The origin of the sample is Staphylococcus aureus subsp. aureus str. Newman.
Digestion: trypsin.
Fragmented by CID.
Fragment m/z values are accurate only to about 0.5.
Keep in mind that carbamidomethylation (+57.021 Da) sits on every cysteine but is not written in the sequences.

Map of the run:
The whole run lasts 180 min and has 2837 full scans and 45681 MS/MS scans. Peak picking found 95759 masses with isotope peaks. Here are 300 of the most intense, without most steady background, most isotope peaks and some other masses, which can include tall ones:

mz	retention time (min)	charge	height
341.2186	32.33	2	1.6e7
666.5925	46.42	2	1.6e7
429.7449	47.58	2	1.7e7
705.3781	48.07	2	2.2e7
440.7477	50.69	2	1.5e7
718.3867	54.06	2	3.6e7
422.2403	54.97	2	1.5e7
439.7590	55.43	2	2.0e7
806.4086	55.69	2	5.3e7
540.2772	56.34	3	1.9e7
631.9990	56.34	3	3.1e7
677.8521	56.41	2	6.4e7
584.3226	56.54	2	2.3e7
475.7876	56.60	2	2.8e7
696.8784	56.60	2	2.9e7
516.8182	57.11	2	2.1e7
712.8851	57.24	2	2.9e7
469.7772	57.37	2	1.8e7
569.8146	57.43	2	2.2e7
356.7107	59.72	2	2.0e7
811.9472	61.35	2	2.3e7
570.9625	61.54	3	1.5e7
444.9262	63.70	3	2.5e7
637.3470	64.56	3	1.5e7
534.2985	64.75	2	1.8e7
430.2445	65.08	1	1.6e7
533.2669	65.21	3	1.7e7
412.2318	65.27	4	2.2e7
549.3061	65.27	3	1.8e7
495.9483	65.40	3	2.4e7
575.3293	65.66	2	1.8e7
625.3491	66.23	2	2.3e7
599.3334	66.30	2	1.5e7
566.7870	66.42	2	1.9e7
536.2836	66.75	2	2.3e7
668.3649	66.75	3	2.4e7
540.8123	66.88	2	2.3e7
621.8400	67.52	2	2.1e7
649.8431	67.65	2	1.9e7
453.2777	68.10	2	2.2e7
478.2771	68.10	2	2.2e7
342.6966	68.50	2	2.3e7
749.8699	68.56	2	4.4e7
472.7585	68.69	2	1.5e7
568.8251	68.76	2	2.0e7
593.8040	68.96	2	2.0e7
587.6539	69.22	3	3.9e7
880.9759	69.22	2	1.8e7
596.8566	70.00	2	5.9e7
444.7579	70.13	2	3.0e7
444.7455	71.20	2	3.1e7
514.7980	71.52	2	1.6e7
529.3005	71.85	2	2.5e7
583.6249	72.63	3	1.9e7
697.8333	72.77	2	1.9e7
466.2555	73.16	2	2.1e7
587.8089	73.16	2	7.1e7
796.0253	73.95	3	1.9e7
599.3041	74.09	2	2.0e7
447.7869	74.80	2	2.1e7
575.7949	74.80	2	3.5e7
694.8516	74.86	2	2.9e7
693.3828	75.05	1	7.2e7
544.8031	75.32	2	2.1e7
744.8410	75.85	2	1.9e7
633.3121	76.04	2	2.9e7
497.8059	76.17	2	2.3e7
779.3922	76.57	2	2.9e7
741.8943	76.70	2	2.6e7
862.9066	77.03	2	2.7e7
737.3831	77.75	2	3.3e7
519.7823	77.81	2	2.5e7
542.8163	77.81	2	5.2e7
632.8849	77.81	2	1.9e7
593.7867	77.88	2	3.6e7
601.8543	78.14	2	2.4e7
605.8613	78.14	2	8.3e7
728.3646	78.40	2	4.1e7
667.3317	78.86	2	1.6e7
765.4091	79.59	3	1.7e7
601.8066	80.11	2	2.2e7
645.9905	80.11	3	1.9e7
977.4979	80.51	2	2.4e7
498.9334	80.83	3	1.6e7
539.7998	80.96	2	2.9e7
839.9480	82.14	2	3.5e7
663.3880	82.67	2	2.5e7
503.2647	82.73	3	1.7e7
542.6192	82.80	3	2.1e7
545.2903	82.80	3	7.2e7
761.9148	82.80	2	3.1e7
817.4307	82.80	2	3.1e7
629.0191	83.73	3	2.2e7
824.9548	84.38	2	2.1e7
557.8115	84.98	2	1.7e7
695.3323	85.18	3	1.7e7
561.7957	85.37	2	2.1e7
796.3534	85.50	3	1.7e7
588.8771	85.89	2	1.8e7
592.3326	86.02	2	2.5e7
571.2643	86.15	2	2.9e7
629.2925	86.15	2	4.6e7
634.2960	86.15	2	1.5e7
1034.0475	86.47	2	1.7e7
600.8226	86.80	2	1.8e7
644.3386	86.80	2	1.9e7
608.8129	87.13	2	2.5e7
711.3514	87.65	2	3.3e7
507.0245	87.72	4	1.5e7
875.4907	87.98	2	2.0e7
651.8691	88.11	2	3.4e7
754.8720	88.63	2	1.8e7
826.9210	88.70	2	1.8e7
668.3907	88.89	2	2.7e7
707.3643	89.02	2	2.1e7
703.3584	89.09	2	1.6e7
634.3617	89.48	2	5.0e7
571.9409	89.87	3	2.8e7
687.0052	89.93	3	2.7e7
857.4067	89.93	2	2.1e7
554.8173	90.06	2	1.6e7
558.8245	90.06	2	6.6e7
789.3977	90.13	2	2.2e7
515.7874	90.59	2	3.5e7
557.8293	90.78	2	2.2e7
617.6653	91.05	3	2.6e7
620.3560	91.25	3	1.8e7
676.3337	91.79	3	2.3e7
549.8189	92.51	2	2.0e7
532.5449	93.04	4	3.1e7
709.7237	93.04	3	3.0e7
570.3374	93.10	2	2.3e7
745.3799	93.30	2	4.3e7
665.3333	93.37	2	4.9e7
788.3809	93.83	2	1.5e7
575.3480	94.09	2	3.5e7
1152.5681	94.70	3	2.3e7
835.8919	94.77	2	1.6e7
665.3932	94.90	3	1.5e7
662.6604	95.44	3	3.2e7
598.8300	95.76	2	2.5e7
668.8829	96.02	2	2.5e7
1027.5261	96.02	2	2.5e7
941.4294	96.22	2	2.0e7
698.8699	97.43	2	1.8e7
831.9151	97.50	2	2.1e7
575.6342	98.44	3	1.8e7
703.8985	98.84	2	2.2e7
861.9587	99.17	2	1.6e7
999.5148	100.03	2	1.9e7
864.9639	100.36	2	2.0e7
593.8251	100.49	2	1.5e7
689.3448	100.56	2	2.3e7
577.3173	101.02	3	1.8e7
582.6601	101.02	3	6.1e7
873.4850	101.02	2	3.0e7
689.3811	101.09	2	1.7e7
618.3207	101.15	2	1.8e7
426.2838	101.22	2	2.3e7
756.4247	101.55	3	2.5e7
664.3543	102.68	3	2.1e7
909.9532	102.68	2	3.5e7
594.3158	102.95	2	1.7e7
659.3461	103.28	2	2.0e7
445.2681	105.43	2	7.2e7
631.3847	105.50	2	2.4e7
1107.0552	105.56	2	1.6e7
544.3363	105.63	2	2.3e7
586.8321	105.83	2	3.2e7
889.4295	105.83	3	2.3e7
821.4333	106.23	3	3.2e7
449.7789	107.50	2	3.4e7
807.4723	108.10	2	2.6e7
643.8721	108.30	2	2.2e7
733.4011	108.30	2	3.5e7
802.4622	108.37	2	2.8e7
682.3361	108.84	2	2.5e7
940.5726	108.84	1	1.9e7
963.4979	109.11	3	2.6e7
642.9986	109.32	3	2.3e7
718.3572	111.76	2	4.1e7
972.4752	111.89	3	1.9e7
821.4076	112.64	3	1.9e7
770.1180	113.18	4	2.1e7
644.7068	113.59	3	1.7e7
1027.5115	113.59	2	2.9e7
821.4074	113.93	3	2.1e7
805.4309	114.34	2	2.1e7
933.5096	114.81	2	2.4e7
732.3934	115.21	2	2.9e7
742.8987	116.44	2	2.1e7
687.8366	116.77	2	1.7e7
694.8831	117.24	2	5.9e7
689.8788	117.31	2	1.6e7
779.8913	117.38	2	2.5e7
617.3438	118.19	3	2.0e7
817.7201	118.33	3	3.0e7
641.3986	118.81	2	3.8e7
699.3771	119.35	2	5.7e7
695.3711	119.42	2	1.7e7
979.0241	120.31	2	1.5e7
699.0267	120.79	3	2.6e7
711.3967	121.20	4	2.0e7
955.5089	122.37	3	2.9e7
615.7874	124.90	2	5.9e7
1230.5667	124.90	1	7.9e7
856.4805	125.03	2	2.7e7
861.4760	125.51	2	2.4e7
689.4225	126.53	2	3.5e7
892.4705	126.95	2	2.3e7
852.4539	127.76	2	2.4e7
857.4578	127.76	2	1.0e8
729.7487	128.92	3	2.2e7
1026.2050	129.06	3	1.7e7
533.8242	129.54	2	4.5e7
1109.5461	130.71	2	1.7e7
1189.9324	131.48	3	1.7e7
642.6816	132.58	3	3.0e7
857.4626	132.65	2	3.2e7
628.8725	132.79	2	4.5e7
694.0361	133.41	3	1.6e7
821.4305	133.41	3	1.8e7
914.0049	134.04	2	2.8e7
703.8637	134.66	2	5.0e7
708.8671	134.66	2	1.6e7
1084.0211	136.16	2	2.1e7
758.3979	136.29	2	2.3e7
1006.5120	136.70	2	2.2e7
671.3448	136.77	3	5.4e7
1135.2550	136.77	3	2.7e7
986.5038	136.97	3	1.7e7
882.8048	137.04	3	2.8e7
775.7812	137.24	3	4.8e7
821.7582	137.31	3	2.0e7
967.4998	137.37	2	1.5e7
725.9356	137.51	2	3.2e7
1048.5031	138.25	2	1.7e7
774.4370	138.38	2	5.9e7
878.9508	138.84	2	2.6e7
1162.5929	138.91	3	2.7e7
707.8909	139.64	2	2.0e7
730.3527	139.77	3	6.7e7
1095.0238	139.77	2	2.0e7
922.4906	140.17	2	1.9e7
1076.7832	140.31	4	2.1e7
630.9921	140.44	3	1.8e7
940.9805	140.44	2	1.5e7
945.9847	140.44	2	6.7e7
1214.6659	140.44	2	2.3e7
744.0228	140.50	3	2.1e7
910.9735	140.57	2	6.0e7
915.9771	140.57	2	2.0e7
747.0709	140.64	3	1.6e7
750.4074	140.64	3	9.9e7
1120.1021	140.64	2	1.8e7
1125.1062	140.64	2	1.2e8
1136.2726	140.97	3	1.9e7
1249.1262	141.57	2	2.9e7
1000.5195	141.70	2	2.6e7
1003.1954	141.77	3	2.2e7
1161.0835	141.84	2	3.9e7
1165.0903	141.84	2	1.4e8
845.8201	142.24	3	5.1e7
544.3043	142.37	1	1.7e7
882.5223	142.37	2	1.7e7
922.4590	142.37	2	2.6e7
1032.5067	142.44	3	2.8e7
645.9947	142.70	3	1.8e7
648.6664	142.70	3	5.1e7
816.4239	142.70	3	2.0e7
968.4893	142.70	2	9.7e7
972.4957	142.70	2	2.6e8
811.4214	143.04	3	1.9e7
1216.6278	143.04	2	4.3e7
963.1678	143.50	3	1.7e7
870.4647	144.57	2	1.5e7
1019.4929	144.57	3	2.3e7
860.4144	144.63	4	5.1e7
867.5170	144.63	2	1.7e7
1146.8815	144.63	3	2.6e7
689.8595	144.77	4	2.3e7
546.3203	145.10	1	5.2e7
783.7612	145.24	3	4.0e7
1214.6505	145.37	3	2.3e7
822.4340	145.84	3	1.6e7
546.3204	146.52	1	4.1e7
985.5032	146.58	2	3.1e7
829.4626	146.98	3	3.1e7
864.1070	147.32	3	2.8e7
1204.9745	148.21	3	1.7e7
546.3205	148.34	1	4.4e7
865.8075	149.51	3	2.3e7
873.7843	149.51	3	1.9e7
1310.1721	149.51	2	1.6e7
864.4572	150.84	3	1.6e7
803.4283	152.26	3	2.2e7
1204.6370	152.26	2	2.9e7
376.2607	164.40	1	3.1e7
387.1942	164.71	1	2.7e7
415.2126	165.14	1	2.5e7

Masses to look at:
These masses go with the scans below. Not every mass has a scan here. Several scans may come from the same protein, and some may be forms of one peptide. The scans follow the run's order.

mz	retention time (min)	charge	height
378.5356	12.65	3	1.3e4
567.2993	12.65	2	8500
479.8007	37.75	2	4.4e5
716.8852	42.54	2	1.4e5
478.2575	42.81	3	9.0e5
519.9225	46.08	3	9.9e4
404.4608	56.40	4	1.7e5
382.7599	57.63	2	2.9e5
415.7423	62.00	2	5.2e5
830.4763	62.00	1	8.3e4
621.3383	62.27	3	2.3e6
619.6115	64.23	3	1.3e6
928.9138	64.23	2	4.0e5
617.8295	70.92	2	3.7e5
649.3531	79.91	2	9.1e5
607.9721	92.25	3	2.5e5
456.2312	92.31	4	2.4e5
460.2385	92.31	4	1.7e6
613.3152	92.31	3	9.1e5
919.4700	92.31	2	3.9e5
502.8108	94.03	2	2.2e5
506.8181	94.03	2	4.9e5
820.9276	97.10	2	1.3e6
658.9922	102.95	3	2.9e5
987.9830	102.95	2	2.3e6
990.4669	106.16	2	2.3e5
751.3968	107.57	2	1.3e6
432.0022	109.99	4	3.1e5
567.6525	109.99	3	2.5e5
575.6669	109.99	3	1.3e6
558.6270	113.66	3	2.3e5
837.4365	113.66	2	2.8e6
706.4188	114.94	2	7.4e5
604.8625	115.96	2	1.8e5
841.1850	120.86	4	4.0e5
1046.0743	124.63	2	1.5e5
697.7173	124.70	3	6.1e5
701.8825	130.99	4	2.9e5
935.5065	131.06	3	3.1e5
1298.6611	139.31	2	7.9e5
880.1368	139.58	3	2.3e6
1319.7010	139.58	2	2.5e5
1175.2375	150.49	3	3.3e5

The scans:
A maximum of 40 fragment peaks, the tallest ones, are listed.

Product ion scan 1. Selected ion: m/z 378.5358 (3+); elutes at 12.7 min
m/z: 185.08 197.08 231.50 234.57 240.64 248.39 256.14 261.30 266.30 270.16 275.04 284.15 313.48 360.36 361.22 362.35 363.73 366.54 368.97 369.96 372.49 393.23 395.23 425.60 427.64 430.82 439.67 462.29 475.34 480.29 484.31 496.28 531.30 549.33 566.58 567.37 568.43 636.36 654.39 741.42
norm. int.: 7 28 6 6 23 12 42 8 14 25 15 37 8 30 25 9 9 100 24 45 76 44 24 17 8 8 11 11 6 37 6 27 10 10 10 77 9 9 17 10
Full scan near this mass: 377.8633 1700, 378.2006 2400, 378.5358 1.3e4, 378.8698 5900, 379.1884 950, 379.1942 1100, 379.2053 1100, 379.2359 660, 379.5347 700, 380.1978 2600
Proposed sequence: IR[Label:13C(6)15N(4)]DTASSHAR[Label:13C(6)15N(4)]
Estimated probability: 0.99
Explained peaks: [(185.08, "y1"), (256.14, "y2"), (393.23, "y3"), (480.29, "y4"), (240.64, "y4++"), (369.96, "y7++"), (427.64, "y8++"), (395.23, "b3"), (496.28, "b4"), (654.39, "b6"), (741.42, "b7"), (439.67, "b8++"), (475.34, "b9++"), (462.29, "y4-H2O"), (636.36, "b6-H2O"), (430.82, "b8-H2O++"), (284.15, "y5++ or b5++"), (549.33, "b5-H2O or y5-H2O"), (567.37, "b5 or y5"), (372.49, "precursor-H2O+++")]

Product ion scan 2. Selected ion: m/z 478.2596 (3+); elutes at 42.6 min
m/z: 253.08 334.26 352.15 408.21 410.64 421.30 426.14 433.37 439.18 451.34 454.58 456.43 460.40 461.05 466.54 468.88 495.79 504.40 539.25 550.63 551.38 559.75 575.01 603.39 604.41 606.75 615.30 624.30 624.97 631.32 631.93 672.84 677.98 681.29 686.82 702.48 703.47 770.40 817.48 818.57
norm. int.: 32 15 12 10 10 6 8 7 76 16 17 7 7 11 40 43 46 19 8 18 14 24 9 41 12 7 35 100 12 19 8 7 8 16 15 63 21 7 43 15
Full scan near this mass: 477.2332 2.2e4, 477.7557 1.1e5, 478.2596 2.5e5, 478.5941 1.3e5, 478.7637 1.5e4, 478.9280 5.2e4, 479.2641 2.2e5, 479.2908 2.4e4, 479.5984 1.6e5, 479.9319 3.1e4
Proposed sequence: ANEQLGNHIITSK[Label:13C(6)15N(2)]
Estimated probability: 0.99
Explained peaks: [(456.43, "y4"), (439.18, "y8++"), (495.79, "y9++"), (559.75, "y10++"), (624.30, "y11++"), (681.29, "y12++"), (426.14, "b4-NH3"), (539.25, "b5-NH3")]

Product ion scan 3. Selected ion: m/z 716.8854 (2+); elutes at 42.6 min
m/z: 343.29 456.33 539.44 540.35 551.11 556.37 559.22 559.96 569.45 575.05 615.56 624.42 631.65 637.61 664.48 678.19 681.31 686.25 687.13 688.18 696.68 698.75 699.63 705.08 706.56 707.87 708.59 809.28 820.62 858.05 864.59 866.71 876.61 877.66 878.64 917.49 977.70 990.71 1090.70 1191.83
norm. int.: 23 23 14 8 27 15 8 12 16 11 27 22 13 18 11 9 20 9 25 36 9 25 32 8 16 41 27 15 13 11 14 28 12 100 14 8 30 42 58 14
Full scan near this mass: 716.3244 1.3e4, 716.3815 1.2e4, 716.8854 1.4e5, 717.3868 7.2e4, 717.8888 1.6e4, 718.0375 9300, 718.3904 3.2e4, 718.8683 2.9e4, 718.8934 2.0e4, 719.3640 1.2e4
Same neutral mass as scan 2, in a different charge state and at about the same time. Recurring here: that scan's y4, y10++ and y11++.
Proposed sequence: ANEQLGNHIITSK[Label:13C(6)15N(2)]
Estimated probability: 0.99
Explained peaks: [(343.29, "y3"), (456.33, "y4"), (569.45, "y5"), (706.56, "y6"), (820.62, "y7"), (877.66, "y8"), (990.71, "y9"), (559.96, "y10++"), (624.42, "y11++"), (556.37, "b5"), (864.59, "b8"), (977.70, "b9"), (1090.70, "b10"), (1191.83, "b11"), (551.11, "y10-H2O++"), (539.44, "b5-NH3"), (707.87, "precursor-H2O++"), (878.64, "y8 M+1")]

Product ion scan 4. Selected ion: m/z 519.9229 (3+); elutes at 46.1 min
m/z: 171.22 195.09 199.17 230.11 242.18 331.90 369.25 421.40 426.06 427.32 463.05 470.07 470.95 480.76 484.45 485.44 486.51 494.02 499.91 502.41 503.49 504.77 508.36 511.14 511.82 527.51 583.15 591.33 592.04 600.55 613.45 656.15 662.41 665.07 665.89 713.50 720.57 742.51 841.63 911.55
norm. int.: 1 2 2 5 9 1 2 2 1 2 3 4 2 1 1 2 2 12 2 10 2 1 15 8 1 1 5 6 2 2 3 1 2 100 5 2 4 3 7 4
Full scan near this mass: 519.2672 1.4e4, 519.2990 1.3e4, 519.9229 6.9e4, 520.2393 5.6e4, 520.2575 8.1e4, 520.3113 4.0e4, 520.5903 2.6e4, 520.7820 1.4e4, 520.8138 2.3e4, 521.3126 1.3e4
Proposed sequence: TQFQEYVHQQNK[Label:13C(6)15N(2)]
Estimated probability: 0.99
Explained peaks: [(463.05, "y7++"), (591.33, "y9++"), (665.07, "y10++"), (486.51, "y11+++"), (230.11, "b2"), (508.36, "b8-H2O++ or y4-NH3")]

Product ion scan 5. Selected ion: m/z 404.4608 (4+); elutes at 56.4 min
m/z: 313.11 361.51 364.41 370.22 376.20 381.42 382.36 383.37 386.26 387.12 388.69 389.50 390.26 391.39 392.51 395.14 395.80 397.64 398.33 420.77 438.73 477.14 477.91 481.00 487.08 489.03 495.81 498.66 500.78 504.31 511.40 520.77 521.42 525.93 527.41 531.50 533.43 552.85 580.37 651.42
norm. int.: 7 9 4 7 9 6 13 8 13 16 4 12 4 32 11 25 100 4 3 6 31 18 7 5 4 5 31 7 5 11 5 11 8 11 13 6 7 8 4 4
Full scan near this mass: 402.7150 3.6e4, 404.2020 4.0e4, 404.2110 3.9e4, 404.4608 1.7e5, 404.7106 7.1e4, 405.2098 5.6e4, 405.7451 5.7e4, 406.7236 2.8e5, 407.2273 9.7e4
Proposed sequence: NR[Label:13C(6)15N(4)]DDNNIHLMNLK[Label:13C(6)15N(2)]
Estimated probability: 0.45
Lower-ranked matches: NR[Label:13C(6)15N(4)]DDNNIHLMNIK[Label:13C(6)15N(2)], 0.45
Explained peaks (best match): [(438.73, "y7++"), (552.85, "y9++"), (370.22, "b6++"), (382.36, "y3 or y6++")]

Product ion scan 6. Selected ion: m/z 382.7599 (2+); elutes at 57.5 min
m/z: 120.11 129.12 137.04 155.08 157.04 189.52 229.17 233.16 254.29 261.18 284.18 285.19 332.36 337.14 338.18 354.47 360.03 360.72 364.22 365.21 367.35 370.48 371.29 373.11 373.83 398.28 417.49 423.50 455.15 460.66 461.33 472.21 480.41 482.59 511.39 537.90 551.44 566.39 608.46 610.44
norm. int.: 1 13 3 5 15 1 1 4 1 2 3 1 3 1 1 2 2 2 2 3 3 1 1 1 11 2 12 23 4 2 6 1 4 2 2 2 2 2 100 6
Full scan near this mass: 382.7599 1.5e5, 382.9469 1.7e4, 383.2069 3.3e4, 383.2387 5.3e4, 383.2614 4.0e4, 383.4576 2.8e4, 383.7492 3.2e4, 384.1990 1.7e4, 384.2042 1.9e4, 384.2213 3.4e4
Proposed sequence: GVGALLVK[Label:13C(6)15N(2)]
Estimated probability: 0.99
Explained peaks: [(155.08, "y1"), (367.35, "y3"), (480.41, "y4"), (608.46, "y6"), (157.04, "b2"), (610.44, "b7"), (129.12, "a2"), (373.83, "precursor-H2O++")]

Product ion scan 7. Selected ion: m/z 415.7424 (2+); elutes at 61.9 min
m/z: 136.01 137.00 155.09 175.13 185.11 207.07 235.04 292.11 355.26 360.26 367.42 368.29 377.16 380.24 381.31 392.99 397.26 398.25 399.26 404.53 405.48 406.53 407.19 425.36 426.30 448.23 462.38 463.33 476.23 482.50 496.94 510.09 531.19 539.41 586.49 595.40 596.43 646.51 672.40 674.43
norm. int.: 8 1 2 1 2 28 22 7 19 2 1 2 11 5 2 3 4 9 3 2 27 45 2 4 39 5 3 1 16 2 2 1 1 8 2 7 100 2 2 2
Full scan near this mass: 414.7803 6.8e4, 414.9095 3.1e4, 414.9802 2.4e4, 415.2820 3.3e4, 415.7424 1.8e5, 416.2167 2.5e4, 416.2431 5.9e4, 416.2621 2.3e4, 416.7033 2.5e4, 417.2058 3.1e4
Proposed sequence: AYGLAGLR[Label:13C(6)15N(4)]
Estimated probability: 0.99
Explained peaks: [(185.11, "y1"), (355.26, "y3"), (426.30, "y4"), (539.41, "y5"), (596.43, "y6"), (380.24, "y7++"), (235.04, "b2"), (292.11, "b3"), (476.23, "b5"), (646.51, "b7"), (207.07, "a2"), (377.16, "a4"), (448.23, "a5"), (406.53, "precursor-H2O++"), (136.01, "Imm-Y")]

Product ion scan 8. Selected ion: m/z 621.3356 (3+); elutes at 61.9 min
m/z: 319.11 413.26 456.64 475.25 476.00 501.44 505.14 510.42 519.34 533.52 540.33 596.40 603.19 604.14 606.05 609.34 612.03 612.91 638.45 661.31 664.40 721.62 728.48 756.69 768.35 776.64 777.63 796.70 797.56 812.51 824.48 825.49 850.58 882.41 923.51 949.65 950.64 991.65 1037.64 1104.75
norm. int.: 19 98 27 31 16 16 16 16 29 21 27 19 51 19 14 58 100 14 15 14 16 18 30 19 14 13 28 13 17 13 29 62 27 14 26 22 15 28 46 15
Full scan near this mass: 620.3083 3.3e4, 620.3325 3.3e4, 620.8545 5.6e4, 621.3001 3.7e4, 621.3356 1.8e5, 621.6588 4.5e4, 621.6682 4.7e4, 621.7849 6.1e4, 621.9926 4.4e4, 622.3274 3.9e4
Proposed sequence: K[Label:13C(6)15N(2)]IAVLTSGGDSPGMNAAVR[Label:13C(6)15N(4)]
Estimated probability: 0.90
Explained peaks: [(540.33, "y5"), (728.48, "y7"), (825.49, "y8"), (413.26, "y8++"), (533.52, "b5"), (721.62, "b7"), (1037.64, "b11"), (519.34, "b11++"), (596.40, "b13++"), (606.05, "y13-H2O++"), (510.42, "b11-H2O++")]

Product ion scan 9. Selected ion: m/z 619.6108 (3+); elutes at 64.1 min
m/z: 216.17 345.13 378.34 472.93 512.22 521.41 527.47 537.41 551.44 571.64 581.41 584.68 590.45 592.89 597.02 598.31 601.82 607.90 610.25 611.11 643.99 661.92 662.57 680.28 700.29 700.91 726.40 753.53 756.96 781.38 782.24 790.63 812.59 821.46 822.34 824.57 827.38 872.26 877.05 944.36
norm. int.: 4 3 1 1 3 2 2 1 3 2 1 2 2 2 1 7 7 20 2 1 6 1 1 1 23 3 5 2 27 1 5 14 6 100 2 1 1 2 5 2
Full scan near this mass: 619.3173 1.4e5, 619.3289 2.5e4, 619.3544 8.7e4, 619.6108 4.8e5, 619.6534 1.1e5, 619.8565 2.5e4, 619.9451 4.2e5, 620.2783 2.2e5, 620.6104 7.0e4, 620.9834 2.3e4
Proposed sequence: SQEILNVEGMSCGHCK[Label:13C(6)15N(2)]
Estimated probability: 0.90
Explained peaks: [(643.99, "y11++"), (700.29, "y12++"), (756.96, "y13++"), (821.46, "y14++"), (216.17, "b2"), (345.13, "b3"), (551.44, "b10++"), (812.59, "y14-H2O++")]

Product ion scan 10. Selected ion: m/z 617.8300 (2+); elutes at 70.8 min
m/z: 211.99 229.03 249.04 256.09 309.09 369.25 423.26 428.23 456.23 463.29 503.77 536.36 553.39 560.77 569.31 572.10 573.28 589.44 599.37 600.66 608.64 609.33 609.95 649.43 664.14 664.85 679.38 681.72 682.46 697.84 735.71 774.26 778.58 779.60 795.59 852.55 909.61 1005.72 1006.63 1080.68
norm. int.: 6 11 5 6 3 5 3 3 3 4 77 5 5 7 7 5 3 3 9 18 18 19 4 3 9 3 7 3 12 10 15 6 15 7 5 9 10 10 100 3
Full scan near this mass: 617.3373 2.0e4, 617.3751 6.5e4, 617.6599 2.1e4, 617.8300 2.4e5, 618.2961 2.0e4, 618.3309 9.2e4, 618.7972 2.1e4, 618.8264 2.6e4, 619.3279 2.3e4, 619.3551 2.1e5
Proposed sequence: NNPGGLLDEAVK[Label:13C(6)15N(2)]
Estimated probability: 0.99
Explained peaks: [(569.31, "y5"), (682.46, "y6"), (795.59, "y7"), (852.55, "y8"), (909.61, "y9"), (1006.63, "y10"), (503.77, "y10++"), (560.77, "y11++"), (229.03, "b2"), (553.39, "b6"), (1080.68, "b11"), (778.58, "y7-NH3"), (211.99, "b2-NH3"), (309.09, "b3-NH3"), (423.26, "b5-NH3"), (536.36, "b6-NH3"), (649.43, "b7-NH3"), (608.64, "precursor-H2O++"), (779.60, "y7-NH3 M+1")]

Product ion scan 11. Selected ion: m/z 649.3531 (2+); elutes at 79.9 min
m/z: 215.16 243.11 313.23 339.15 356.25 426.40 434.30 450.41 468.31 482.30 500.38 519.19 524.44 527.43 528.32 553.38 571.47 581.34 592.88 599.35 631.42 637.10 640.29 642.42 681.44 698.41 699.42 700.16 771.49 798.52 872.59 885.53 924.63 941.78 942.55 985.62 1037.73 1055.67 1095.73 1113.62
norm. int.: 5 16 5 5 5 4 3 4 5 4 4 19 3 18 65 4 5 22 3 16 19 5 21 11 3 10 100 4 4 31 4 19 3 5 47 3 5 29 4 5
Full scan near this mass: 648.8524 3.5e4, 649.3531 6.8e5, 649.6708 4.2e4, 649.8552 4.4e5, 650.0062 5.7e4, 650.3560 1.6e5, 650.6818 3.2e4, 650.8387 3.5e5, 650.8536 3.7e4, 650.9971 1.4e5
Proposed sequence: LELGSVGDTIQR[Label:13C(6)15N(4)]
Estimated probability: 0.99
Explained peaks: [(313.23, "y2"), (426.40, "y3"), (527.43, "y4"), (642.42, "y5"), (699.42, "y6"), (798.52, "y7"), (885.53, "y8"), (942.55, "y9"), (1055.67, "y10"), (528.32, "y10++"), (592.88, "y11++"), (243.11, "b2"), (356.25, "b3"), (500.38, "b5"), (599.35, "b6"), (771.49, "b8"), (872.59, "b9"), (985.62, "b10"), (1113.62, "b11"), (681.44, "y6-H2O"), (434.30, "y8-H2O++"), (924.63, "y9-H2O"), (1037.73, "y10-H2O"), (482.30, "b5-H2O"), (581.34, "b6-H2O"), (1095.73, "b11-H2O"), (215.16, "a2"), (571.47, "a6"), (640.29, "precursor-H2O++")]

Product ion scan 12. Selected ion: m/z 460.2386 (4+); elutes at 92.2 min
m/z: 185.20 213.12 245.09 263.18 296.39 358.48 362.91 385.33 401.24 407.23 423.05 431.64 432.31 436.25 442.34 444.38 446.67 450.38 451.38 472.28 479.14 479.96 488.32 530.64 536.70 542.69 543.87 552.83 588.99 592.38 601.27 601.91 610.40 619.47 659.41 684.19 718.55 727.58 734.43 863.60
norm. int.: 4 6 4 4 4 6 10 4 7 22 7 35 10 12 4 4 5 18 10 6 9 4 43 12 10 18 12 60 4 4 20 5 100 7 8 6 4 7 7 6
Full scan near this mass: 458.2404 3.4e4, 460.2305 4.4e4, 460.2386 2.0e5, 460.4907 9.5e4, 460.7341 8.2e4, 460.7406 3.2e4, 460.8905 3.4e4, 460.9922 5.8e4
Proposed sequence: IVATSFDEIFDGK[Label:13C(6)15N(2)]DHK[Label:13C(6)15N(2)]
Estimated probability: 0.99
Explained peaks: [(407.23, "y3"), (488.32, "y8++"), (552.83, "y9++"), (610.40, "y10++"), (727.58, "y12++"), (542.69, "y14+++"), (213.12, "b2"), (385.33, "b4"), (472.28, "b5"), (619.47, "b6"), (734.43, "b7"), (432.31, "b8++"), (185.20, "a2"), (444.38, "a5"), (601.27, "y10-H2O++ or b6-H2O")]

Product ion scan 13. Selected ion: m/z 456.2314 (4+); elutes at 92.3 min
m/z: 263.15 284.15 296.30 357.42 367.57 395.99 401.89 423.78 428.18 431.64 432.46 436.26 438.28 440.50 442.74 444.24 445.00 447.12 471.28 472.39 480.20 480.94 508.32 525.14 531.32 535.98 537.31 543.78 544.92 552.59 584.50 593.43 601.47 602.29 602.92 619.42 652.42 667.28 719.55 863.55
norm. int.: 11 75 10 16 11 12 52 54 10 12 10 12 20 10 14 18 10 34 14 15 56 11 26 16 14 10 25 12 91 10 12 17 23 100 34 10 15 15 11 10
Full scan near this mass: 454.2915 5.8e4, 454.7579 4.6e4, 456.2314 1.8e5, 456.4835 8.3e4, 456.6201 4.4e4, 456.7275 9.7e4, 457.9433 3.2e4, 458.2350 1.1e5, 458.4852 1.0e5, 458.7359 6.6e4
Relative to scan 12, the neutral mass is about 16.03 Da lighter. Shared peaks include scan 12's b5 and b6. Moved by the same mass, divided by the ion's charge: scan 12's y9++ to 544.92, y10++ to 602.29, y12++ to 719.55.
Proposed sequence: IVATSFDEIFDGKDHK
Estimated probability: 0.99
Explained peaks: [(544.92, "y9++"), (602.29, "y10++"), (401.89, "y10+++"), (719.55, "y12++"), (472.39, "b5"), (619.42, "b6"), (863.55, "b8"), (284.15, "y2 or b3"), (480.20, "y8++ or y12+++")]

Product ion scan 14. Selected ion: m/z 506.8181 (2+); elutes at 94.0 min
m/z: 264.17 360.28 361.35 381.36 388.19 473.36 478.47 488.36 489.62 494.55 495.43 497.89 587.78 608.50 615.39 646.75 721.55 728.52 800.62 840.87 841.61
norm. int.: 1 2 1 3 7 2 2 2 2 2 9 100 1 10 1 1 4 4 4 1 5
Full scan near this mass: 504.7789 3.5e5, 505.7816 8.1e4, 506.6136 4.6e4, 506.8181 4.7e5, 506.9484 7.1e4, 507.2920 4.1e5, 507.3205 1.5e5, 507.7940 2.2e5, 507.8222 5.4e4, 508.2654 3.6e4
Proposed sequence: QYILNLIK[Label:13C(6)15N(2)]
Estimated probability: 0.99
Explained peaks: [(381.36, "y3"), (495.43, "y4"), (608.50, "y5"), (721.55, "y6"), (388.19, "b3-NH3"), (728.52, "b6-NH3"), (841.61, "b7-NH3"), (497.89, "precursor-H2O++")]

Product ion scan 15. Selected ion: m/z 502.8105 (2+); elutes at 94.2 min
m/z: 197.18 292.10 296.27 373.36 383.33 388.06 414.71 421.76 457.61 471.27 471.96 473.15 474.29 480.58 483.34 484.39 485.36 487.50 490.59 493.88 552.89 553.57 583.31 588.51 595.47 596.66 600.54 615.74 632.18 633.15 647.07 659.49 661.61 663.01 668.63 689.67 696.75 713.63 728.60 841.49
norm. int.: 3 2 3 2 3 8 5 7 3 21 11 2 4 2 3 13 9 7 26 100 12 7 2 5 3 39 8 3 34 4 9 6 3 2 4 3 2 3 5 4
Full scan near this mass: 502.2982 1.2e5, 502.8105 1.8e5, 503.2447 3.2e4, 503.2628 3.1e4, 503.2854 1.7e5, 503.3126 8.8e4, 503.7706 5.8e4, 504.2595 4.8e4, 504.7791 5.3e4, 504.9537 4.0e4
Compared with scan 14, the neutral mass is about 8.02 Da lighter. Shifted by that mass: that scan's y3 to 373.36, y4 to 487.50, y5 to 600.54, y6 to 713.63.
Proposed sequence: QYILNLIK
Estimated probability: 0.95
Explained peaks: [(373.36, "y3"), (487.50, "y4"), (600.54, "y5"), (713.63, "y6"), (292.10, "b2"), (632.18, "b5"), (388.06, "b3-NH3"), (728.60, "b6-NH3"), (841.49, "b7-NH3"), (493.88, "precursor-H2O++"), (633.15, "b5 M+1")]

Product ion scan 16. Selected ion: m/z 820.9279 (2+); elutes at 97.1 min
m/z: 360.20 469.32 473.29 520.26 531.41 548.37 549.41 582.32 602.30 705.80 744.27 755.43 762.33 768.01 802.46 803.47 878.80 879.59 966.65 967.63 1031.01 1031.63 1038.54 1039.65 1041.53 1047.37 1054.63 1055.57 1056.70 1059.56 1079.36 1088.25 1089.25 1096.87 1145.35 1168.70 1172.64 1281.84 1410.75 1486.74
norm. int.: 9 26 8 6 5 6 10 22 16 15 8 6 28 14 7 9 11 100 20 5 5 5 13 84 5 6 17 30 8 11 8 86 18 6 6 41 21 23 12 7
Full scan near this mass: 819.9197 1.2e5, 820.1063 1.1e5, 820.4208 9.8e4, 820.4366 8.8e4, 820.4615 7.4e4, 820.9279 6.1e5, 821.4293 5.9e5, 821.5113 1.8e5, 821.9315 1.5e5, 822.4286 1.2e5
Proposed sequence: MVELECPSIISQVK[Label:13C(6)15N(2)]
Estimated probability: 0.99
Explained peaks: [(469.32, "y4"), (582.32, "y5"), (879.59, "y8"), (1039.65, "y9"), (520.26, "y9++"), (1168.70, "y10"), (1281.84, "y11"), (1410.75, "y12"), (705.80, "y12++"), (755.43, "y13++"), (360.20, "b3"), (473.29, "b4"), (602.30, "b5"), (762.33, "b6"), (1059.56, "b9"), (1172.64, "b10"), (1486.74, "b13"), (744.27, "b6-H2O"), (1041.53, "b9-H2O"), (1031.63, "a9")]

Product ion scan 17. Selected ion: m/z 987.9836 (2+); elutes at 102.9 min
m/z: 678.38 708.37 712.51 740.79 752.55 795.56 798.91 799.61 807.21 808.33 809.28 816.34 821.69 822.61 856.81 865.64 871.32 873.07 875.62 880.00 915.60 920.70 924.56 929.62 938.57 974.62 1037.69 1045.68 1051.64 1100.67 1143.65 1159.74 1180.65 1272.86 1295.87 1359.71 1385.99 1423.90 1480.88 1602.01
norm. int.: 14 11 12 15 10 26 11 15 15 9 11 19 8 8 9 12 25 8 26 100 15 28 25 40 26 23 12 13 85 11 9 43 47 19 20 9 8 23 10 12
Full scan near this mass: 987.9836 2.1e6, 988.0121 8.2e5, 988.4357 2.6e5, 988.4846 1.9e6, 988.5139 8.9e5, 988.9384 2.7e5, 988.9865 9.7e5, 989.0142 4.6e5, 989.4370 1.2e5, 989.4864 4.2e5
Proposed sequence: VAVSQMK[Label:13C(6)15N(2)]DAIEDQGYDVV
Estimated probability: 0.99
Explained peaks: [(795.56, "y7"), (924.56, "y8"), (1037.69, "y9"), (1359.71, "y12"), (752.55, "b7"), (938.57, "b9"), (1051.64, "b10"), (1180.65, "b11"), (1295.87, "b12"), (1423.90, "b13"), (1480.88, "b14"), (822.61, "b15++"), (880.00, "b16++"), (920.70, "b9-H2O"), (929.62, "b17++ or y17-H2O++")]

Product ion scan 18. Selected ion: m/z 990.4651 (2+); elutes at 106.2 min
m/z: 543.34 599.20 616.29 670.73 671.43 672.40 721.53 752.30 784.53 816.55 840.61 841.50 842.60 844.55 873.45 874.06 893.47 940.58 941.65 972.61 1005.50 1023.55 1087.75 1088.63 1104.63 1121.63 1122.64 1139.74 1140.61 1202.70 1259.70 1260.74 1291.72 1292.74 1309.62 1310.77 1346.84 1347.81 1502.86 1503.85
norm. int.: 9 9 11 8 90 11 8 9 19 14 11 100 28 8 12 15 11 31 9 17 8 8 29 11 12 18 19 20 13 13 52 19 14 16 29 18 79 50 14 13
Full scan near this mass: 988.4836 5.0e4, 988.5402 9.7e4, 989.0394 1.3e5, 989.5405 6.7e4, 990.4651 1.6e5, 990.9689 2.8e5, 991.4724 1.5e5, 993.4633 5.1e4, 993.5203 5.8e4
Proposed sequence: SFNEGVSGDFVGIGAEMQK[Label:13C(6)15N(2)]
Estimated probability: 0.99
Explained peaks: [(543.34, "y4"), (671.43, "y6"), (784.53, "y7"), (841.50, "y8"), (940.58, "y9"), (1087.75, "y10"), (1202.70, "y11"), (1259.70, "y12"), (1346.84, "y13"), (1502.86, "y15"), (816.55, "y16++"), (873.45, "y17++"), (721.53, "b7"), (893.47, "b9"), (1139.74, "b11"), (1309.62, "b13"), (616.29, "b6-H2O"), (1023.55, "b10-NH3"), (1121.63, "b11-H2O"), (1122.64, "b11-NH3"), (1291.72, "b13-H2O"), (1292.74, "b13-NH3"), (672.40, "y6 M+1"), (842.60, "y8 M+1"), (941.65, "y9 M+1"), (1088.63, "y10 M+1"), (1140.61, "b11 M+1"), (1260.74, "y12 M+1"), (1310.77, "b13 M+1"), (1347.81, "y13 M+1"), (1503.85, "y15 M+1")]

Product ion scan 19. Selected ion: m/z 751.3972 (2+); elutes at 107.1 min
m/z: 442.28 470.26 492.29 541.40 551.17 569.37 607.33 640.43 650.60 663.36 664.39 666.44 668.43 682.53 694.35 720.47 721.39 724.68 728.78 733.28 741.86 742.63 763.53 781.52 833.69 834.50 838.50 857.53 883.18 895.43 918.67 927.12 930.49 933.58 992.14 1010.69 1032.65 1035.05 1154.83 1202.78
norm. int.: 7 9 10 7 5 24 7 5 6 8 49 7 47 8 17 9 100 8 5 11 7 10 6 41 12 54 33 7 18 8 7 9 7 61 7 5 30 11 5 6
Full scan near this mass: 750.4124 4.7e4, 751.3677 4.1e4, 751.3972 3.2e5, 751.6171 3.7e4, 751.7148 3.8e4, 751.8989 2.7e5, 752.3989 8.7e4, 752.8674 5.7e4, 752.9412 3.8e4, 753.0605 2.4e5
Proposed sequence: GIEGLVVIGGDGSYR[Label:13C(6)15N(4)]
Estimated probability: 0.99
Explained peaks: [(492.29, "y4"), (607.33, "y5"), (664.39, "y6"), (721.39, "y7"), (834.50, "y8"), (933.58, "y9"), (1032.65, "y10"), (1202.78, "y12"), (666.44, "y13++"), (470.26, "b5"), (569.37, "b6"), (668.43, "b7"), (781.52, "b8"), (838.50, "b9"), (895.43, "b10"), (1010.69, "b11"), (1154.83, "b13"), (763.53, "b8-H2O"), (442.28, "a5"), (541.40, "a6"), (640.43, "a7"), (742.63, "precursor-H2O++")]

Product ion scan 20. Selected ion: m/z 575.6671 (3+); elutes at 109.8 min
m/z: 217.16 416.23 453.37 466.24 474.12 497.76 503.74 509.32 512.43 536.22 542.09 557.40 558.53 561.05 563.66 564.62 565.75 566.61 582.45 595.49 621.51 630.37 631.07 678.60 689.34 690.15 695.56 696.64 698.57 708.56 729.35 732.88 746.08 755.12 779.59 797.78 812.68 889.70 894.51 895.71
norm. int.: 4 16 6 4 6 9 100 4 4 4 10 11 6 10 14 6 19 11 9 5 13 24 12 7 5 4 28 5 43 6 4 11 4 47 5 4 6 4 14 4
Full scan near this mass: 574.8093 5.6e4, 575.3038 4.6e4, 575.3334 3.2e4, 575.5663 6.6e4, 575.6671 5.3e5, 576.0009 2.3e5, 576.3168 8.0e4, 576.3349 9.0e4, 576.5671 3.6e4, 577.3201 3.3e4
Proposed sequence: TDIK[Label:13C(6)15N(2)]EIADK[Label:13C(6)15N(2)]IEQGIK[Label:13C(6)15N(2)]
Estimated probability: 0.99
Explained peaks: [(453.37, "y4"), (582.45, "y5"), (695.56, "y6"), (416.23, "y7++"), (474.12, "y8++"), (509.32, "y9++"), (565.75, "y10++"), (630.37, "y11++"), (698.57, "y12++"), (755.12, "y13++"), (503.74, "y13+++"), (812.68, "y14++"), (542.09, "y14+++"), (217.16, "b2"), (595.49, "b5"), (708.56, "b6"), (779.59, "b7"), (894.51, "b8"), (621.51, "y11-H2O++"), (746.08, "y13-H2O++"), (563.66, "b10-H2O++"), (696.64, "y6 M+1"), (895.71, "b8 M+1")]

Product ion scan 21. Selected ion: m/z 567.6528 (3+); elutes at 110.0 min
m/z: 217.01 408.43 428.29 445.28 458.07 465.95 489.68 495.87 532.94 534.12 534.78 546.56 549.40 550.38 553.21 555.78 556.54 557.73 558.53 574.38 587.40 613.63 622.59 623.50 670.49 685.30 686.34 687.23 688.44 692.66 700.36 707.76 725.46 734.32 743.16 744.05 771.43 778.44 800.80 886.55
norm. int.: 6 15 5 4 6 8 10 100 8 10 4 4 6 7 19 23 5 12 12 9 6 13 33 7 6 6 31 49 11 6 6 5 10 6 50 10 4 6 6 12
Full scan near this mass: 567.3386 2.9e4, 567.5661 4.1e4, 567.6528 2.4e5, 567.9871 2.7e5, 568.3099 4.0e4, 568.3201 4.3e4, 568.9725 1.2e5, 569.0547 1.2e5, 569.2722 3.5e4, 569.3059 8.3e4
Relative to scan 20, the neutral mass is about 24.04 Da lighter. Shared peaks include scan 20's b2. Shifted by that mass, divided by the ion's charge: that scan's y12++ to 686.34, y13++ to 743.16, y13+++ to 495.87, y14++ to 800.80, y14+++ to 534.12.
Proposed sequence: TDIKEIADKIEQGIK
Estimated probability: 0.99
Explained peaks: [(445.28, "y4"), (574.38, "y5"), (408.43, "y7++"), (465.95, "y8++"), (557.73, "y10++"), (622.59, "y11++"), (686.34, "y12++"), (743.16, "y13++"), (495.87, "y13+++"), (800.80, "y14++"), (534.12, "y14+++"), (217.01, "b2"), (587.40, "b5"), (700.36, "b6"), (771.43, "b7"), (886.55, "b8"), (428.29, "y4-NH3"), (670.49, "y6-NH3"), (613.63, "y11-H2O++"), (555.78, "b10-H2O++ or b10-NH3++")]

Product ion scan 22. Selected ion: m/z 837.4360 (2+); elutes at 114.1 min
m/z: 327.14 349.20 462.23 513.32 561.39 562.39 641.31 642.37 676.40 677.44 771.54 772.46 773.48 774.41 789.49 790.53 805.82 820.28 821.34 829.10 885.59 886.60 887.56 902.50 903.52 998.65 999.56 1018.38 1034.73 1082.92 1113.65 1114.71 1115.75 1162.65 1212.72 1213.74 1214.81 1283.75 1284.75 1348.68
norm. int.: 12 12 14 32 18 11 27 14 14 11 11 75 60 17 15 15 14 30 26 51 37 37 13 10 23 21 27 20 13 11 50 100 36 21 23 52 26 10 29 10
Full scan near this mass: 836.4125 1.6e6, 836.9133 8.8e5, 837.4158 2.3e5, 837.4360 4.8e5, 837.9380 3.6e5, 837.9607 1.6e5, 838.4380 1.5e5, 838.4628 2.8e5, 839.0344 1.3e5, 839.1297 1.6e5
Proposed sequence: LGGYAVDLLMQGETAK[Label:13C(6)15N(2)]
Estimated probability: 0.99
Explained peaks: [(327.14, "y3"), (513.32, "y5"), (641.31, "y6"), (772.46, "y7"), (885.59, "y8"), (998.65, "y9"), (1113.65, "y10"), (1212.72, "y11"), (1283.75, "y12"), (462.23, "b5"), (561.39, "b6"), (676.40, "b7"), (789.49, "b8"), (902.50, "b9"), (771.54, "b8-H2O"), (642.37, "y6 M+1")]

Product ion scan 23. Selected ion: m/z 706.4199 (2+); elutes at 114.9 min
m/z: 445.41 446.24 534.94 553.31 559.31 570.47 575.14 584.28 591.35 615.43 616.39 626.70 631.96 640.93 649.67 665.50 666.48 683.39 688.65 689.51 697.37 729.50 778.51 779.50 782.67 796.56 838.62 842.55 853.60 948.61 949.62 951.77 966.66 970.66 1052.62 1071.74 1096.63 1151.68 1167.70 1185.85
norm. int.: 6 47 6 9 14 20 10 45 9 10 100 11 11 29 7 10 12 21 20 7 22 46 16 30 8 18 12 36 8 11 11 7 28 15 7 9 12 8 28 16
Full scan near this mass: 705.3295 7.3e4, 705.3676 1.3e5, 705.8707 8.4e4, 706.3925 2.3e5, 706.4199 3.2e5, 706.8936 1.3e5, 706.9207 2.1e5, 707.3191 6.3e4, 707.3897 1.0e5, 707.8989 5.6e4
Proposed sequence: ILNTQLIGIFNR[Label:13C(6)15N(4)]
Estimated probability: 0.99
Explained peaks: [(446.24, "y3"), (559.31, "y4"), (616.39, "y5"), (729.50, "y6"), (842.55, "y7"), (970.66, "y8"), (1071.74, "y9"), (1185.85, "y10"), (570.47, "b5"), (683.39, "b6"), (796.56, "b7"), (853.60, "b8"), (966.66, "b9"), (1167.70, "y10-H2O"), (553.31, "b5-NH3"), (665.50, "b6-H2O"), (666.48, "b6-NH3"), (778.51, "b7-H2O"), (779.50, "b7-NH3"), (948.61, "b9-H2O"), (949.62, "b9-NH3"), (1096.63, "b10-NH3"), (697.37, "precursor-H2O++")]

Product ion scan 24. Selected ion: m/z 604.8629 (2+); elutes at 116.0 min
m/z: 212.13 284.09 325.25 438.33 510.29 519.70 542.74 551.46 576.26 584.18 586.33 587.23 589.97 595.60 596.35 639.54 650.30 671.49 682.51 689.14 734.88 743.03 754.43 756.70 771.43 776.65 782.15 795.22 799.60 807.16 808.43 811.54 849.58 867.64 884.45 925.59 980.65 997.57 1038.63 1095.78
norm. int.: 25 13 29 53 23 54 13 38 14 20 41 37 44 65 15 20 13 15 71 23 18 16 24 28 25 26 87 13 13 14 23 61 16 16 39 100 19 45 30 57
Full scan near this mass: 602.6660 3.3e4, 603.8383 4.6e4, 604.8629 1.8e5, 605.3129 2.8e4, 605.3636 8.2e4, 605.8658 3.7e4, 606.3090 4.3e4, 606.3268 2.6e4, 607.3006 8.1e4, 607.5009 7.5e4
Proposed sequence: IGLNEMILLGK[Label:13C(6)15N(2)]
Estimated probability: 0.99
Explained peaks: [(212.13, "y2"), (325.25, "y3"), (438.33, "y4"), (551.46, "y5"), (682.51, "y6"), (811.54, "y7"), (925.59, "y8"), (1038.63, "y9"), (519.70, "y9++"), (1095.78, "y10"), (284.09, "b3"), (771.43, "b7"), (884.45, "b8"), (997.57, "b9"), (510.29, "b5-NH3"), (754.43, "b7-NH3"), (980.65, "b9-NH3"), (595.60, "precursor-H2O++")]

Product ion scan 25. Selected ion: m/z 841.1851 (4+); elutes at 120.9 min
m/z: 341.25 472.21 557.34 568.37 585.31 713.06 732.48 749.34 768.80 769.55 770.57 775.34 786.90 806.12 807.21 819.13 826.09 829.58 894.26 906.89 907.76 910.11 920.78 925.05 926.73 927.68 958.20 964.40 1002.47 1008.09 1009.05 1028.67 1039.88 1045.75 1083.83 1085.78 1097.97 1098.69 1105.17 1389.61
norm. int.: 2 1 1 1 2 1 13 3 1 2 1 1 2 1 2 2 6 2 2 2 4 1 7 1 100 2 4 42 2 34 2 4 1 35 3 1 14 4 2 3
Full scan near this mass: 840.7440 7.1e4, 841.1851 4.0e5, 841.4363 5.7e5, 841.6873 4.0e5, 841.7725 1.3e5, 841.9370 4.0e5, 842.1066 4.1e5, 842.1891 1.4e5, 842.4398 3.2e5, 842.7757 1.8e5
Proposed sequence: LNLMIPSSSHLIELYNICSHPQANIYTPK[Label:13C(6)15N(2)]
Estimated probability: 0.99
Explained peaks: [(826.09, "y14++"), (907.76, "y15++"), (1028.67, "y17++"), (894.26, "y23+++"), (1389.61, "y24++"), (926.73, "y24+++"), (1008.09, "y26+++"), (1045.75, "y27+++"), (1083.83, "y28+++"), (341.25, "b3"), (585.31, "b5"), (964.40, "y16++ or y25+++")]

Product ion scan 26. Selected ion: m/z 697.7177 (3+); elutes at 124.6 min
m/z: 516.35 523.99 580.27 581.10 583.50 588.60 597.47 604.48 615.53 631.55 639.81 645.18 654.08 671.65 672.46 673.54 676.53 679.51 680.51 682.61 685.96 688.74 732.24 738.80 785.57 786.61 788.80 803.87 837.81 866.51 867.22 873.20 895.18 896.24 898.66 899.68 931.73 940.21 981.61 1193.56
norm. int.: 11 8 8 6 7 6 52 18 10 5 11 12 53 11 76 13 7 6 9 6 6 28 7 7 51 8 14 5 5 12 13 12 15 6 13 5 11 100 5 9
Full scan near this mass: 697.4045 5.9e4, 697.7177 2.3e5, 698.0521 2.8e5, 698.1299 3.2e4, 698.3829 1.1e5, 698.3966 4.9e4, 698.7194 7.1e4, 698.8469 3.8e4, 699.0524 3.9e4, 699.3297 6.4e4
Proposed sequence: VIFPHVEQNELLGVVDFK[Label:13C(6)15N(2)]
Estimated probability: 0.99
Explained peaks: [(516.35, "y4"), (615.53, "y5"), (672.46, "y6"), (785.57, "y7"), (898.66, "y8"), (866.51, "y15++"), (940.21, "y16++"), (1193.56, "b10"), (597.47, "b10++"), (654.08, "b11++"), (788.80, "b14++"), (523.99, "b9-H2O++"), (673.54, "y6 M+1"), (786.61, "y7 M+1"), (899.68, "y8 M+1")]

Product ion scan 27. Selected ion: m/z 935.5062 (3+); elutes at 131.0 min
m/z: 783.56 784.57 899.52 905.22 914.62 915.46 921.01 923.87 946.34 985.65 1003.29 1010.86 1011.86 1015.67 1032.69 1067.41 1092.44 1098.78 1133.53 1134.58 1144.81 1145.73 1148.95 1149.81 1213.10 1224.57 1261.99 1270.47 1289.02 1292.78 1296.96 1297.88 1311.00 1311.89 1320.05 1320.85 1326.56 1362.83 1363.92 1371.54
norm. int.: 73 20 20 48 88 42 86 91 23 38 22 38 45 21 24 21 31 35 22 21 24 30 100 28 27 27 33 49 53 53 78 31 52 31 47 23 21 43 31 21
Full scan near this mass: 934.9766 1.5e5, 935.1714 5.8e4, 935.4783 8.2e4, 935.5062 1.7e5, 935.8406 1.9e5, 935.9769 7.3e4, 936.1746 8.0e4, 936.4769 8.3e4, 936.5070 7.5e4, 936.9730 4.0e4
Proposed sequence: R[Label:13C(6)15N(4)]VNELYEALLNVGCITR[Label:13C(6)15N(4)]PFPTGVR[Label:13C(6)15N(4)]
Estimated probability: 0.99
Explained peaks: [(783.56, "y7"), (946.34, "y17++"), (1010.86, "y18++"), (1092.44, "y19++"), (1148.95, "y20++"), (1213.10, "y21++"), (1270.47, "y22++"), (1320.05, "y23++"), (914.62, "b7"), (985.65, "b8"), (1098.78, "b9"), (1011.86, "b17++"), (1133.53, "b19++"), (1311.00, "b23++"), (1032.69, "y9-H2O"), (1145.73, "y10-H2O"), (784.57, "y7 M+1"), (915.46, "b7 M+1")]

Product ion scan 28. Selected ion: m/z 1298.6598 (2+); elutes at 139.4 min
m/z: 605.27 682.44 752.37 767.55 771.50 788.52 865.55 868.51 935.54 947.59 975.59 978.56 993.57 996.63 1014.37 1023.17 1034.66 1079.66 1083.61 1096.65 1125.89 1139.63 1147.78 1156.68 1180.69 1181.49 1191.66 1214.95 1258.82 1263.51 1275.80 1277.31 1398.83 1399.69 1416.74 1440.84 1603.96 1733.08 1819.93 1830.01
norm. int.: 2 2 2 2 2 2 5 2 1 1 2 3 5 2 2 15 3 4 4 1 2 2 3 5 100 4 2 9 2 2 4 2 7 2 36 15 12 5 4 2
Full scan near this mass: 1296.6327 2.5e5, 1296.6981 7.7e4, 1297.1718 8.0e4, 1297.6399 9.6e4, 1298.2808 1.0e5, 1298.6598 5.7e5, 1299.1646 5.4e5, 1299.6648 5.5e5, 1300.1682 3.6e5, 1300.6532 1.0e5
Proposed sequence: FYQLPQSEYFLPSQTNFIFVK
Estimated probability: 0.99
Explained peaks: [(767.55, "y6"), (868.51, "y7"), (996.63, "y8"), (1083.61, "y9"), (1180.69, "y10"), (1440.84, "y12"), (1603.96, "y13"), (1733.08, "y14"), (1819.93, "y15"), (1023.17, "y17++"), (1079.66, "y18++"), (993.57, "b8"), (1156.68, "b9"), (1416.74, "b11"), (1830.01, "b15"), (978.56, "y8-H2O"), (1275.80, "y11-H2O"), (975.59, "b8-H2O"), (1139.63, "b9-NH3"), (1398.83, "b11-H2O"), (1181.49, "y10 M+1")]

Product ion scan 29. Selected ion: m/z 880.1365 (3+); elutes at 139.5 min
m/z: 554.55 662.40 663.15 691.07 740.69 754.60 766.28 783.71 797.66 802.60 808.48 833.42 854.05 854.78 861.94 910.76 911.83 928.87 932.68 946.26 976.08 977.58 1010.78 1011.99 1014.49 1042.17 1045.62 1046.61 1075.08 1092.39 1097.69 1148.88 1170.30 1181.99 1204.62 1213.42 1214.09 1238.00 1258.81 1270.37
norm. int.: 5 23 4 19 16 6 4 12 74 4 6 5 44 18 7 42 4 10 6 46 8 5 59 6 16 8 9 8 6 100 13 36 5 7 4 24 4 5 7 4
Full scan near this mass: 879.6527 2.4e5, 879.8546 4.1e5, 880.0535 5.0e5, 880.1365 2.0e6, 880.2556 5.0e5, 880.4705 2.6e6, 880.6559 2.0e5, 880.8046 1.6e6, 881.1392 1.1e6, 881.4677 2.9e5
Against scan 27, the neutral mass is about 166.11 Da lighter. Shared peaks include scan 27's y7, y17++, y18++, y19++, y20++, y21++ and y22++. Shifted by that mass, divided by the ion's charge: that scan's b17++ to 928.87 (b16++ here).
Proposed sequence: VNELYEALLNVGCITR[Label:13C(6)15N(4)]PFPTGVR[Label:13C(6)15N(4)]
Estimated probability: 0.99
Explained peaks: [(783.71, "y7"), (662.40, "y11++"), (691.07, "y12++"), (740.69, "y13++"), (797.66, "y14++"), (854.05, "y15++"), (910.76, "y16++"), (946.26, "y17++"), (1010.78, "y18++"), (1092.39, "y19++"), (1148.88, "y20++"), (1213.42, "y21++"), (1270.37, "y22++"), (1045.62, "b9"), (1258.81, "b11"), (928.87, "b16++")]

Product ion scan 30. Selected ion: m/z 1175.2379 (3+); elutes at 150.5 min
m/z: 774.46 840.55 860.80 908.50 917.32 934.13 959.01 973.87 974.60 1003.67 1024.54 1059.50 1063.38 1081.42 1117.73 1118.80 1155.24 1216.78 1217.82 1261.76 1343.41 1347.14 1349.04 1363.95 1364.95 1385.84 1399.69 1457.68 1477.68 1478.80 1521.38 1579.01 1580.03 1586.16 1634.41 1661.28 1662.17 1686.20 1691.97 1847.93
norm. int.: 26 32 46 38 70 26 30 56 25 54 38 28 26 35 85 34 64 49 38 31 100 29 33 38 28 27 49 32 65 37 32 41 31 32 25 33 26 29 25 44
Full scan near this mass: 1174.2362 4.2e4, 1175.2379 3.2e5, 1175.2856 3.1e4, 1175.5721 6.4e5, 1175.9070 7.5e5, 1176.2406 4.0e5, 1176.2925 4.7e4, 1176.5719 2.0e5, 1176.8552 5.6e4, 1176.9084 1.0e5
Proposed sequence: LHPSFEGQGYACEAITAITNFVNYIDQETVK[Label:13C(6)15N(2)]
Estimated probability: 0.90
Explained peaks: [(840.55, "y7"), (1003.67, "y8"), (1117.73, "y9"), (1216.78, "y10"), (1363.95, "y11"), (1477.68, "y12"), (1579.01, "y13"), (1691.97, "y14"), (774.46, "b14++"), (917.32, "b17++"), (973.87, "b18++"), (1081.42, "b20++"), (1118.80, "y9 M+1"), (1217.82, "y10 M+1"), (1364.95, "y11 M+1"), (1478.80, "y12 M+1"), (1580.03, "y13 M+1")]

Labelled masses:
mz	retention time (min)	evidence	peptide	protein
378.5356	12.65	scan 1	IR[Label:13C(6)15N(4)]DTASSHAR[Label:13C(6)15N(4)]	pfkA
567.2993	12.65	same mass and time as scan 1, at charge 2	IR[Label:13C(6)15N(4)]DTASSHAR[Label:13C(6)15N(4)]	pfkA
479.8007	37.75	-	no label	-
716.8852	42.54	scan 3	ANEQLGNHIITSK[Label:13C(6)15N(2)]	cysteine desulfurase (A0A0H3KD37)
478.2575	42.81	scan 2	ANEQLGNHIITSK[Label:13C(6)15N(2)]	cysteine desulfurase (A0A0H3KD37)
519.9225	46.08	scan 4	TQFQEYVHQQNK[Label:13C(6)15N(2)]	rnc
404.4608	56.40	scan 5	NR[Label:13C(6)15N(4)]DDNNIHLMNLK[Label:13C(6)15N(2)] (I or L uncertain)	cysteine desulfurase (A0A0H3KD37)
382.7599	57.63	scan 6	GVGALLVK[Label:13C(6)15N(2)]	cysteine desulfurase (A0A0H3KD37)
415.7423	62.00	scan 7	AYGLAGLR[Label:13C(6)15N(4)]	hisC
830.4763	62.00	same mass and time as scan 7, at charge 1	AYGLAGLR[Label:13C(6)15N(4)]	hisC
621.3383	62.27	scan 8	K[Label:13C(6)15N(2)]IAVLTSGGDSPGMNAAVR[Label:13C(6)15N(4)]	pfkA
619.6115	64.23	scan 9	SQEILNVEGMSCGHCK[Label:13C(6)15N(2)]	copZ
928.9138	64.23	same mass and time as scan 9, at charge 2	SQEILNVEGMSCGHCK[Label:13C(6)15N(2)]	copZ
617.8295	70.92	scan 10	NNPGGLLDEAVK[Label:13C(6)15N(2)]	SAV1420
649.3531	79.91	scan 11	LELGSVGDTIQR[Label:13C(6)15N(4)]	pfkA
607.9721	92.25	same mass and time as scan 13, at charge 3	IVATSFDEIFDGKDHK	pfkA
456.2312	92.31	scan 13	IVATSFDEIFDGKDHK	pfkA
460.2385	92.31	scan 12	IVATSFDEIFDGK[Label:13C(6)15N(2)]DHK[Label:13C(6)15N(2)]	pfkA
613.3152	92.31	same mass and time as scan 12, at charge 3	IVATSFDEIFDGK[Label:13C(6)15N(2)]DHK[Label:13C(6)15N(2)]	pfkA
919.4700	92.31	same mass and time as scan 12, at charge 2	IVATSFDEIFDGK[Label:13C(6)15N(2)]DHK[Label:13C(6)15N(2)]	pfkA
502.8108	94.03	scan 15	QYILNLIK	Transcriptional regulator, GntR family protein (A0A0H3K8E7)
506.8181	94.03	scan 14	QYILNLIK[Label:13C(6)15N(2)]	Transcriptional regulator, GntR family protein (A0A0H3K8E7)
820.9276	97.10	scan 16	MVELECPSIISQVK[Label:13C(6)15N(2)]	Uncharacterized protein (A0A0H3K8B5)
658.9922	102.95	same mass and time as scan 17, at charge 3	VAVSQMK[Label:13C(6)15N(2)]DAIEDQGYDVV	copZ
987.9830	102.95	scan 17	VAVSQMK[Label:13C(6)15N(2)]DAIEDQGYDVV	copZ
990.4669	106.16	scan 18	SFNEGVSGDFVGIGAEMQK[Label:13C(6)15N(2)]	SAV1420
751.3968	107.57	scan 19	GIEGLVVIGGDGSYR[Label:13C(6)15N(4)]	pfkA
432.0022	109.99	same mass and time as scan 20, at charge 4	TDIK[Label:13C(6)15N(2)]EIADK[Label:13C(6)15N(2)]IEQGIK[Label:13C(6)15N(2)]	pfkA
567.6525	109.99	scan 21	TDIKEIADKIEQGIK	pfkA
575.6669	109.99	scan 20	TDIK[Label:13C(6)15N(2)]EIADK[Label:13C(6)15N(2)]IEQGIK[Label:13C(6)15N(2)]	pfkA
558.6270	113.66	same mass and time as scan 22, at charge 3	LGGYAVDLLMQGETAK[Label:13C(6)15N(2)]	pfkA
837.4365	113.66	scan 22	LGGYAVDLLMQGETAK[Label:13C(6)15N(2)]	pfkA
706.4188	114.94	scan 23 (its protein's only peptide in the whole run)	ILNTQLIGIFNR[Label:13C(6)15N(4)]	Uncharacterized protein (A0A0H3KI05) (rests on one peptide)
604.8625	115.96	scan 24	IGLNEMILLGK[Label:13C(6)15N(2)]	rnc
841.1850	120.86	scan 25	LNLMIPSSSHLIELYNICSHPQANIYTPK[Label:13C(6)15N(2)]	Uncharacterized protein (A0A0H3KAX6)
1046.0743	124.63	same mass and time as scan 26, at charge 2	VIFPHVEQNELLGVVDFK[Label:13C(6)15N(2)]	rnc
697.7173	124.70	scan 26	VIFPHVEQNELLGVVDFK[Label:13C(6)15N(2)]	rnc
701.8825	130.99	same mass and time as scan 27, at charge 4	R[Label:13C(6)15N(4)]VNELYEALLNVGCITR[Label:13C(6)15N(4)]PFPTGVR[Label:13C(6)15N(4)]	hisC
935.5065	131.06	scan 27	R[Label:13C(6)15N(4)]VNELYEALLNVGCITR[Label:13C(6)15N(4)]PFPTGVR[Label:13C(6)15N(4)]	hisC
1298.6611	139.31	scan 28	FYQLPQSEYFLPSQTNFIFVK	hisC
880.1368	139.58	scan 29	VNELYEALLNVGCITR[Label:13C(6)15N(4)]PFPTGVR[Label:13C(6)15N(4)]	hisC
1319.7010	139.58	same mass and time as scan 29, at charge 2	VNELYEALLNVGCITR[Label:13C(6)15N(4)]PFPTGVR[Label:13C(6)15N(4)]	hisC
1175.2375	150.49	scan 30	LHPSFEGQGYACEAITAITNFVNYIDQETVK[Label:13C(6)15N(2)]	Uncharacterized protein (A0A0H3KAX6)

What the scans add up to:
- Scans 1, 8, 11, 12, 13, 19, 20, 21 and 22: 7 peptides of ATP-dependent 6-phosphofructokinase (pfkA, A6QHN3). These scans cover residues 3-21, 52-63, 93-107, 155-164, 198-212, 269-284 and 293-308 of its 322 residues.
- Scans 2, 3, 5 and 6: 3 peptides of cysteine desulfurase (NWMN_1524, A0A0H3KD37). These scans cover residues 84-96, 207-214 and 255-267 of its 380 residues.
- Scans 4, 24 and 26: 3 peptides of Ribonuclease 3 (rnc, A6QGD3). These scans cover residues 106-116 and 157-186 of its 243 residues.
- Scans 7, 27, 28 and 29: 4 peptides of Histidinol-phosphate aminotransferase (hisC, A6QF32). These scans cover residues 222-229, 284-304 and 307-330 of its 352 residues.
- Scans 9 and 17: 2 peptides of Copper chaperone CopZ (copZ, A6QK48). These scans cover residues 2-17 and 51-68 of its 68 residues.
- Scans 10 and 18: 2 peptides of Probable CtpA-like serine protease (SAV1420, Q99U67). These scans cover residues 126-144 and 269-280 of its 496 residues.
- Scans 25 and 30: 2 peptides of Uncharacterized protein (NWMN_2580, A0A0H3KAX6). These scans cover residues 7-35 and 96-126 of its 165 residues.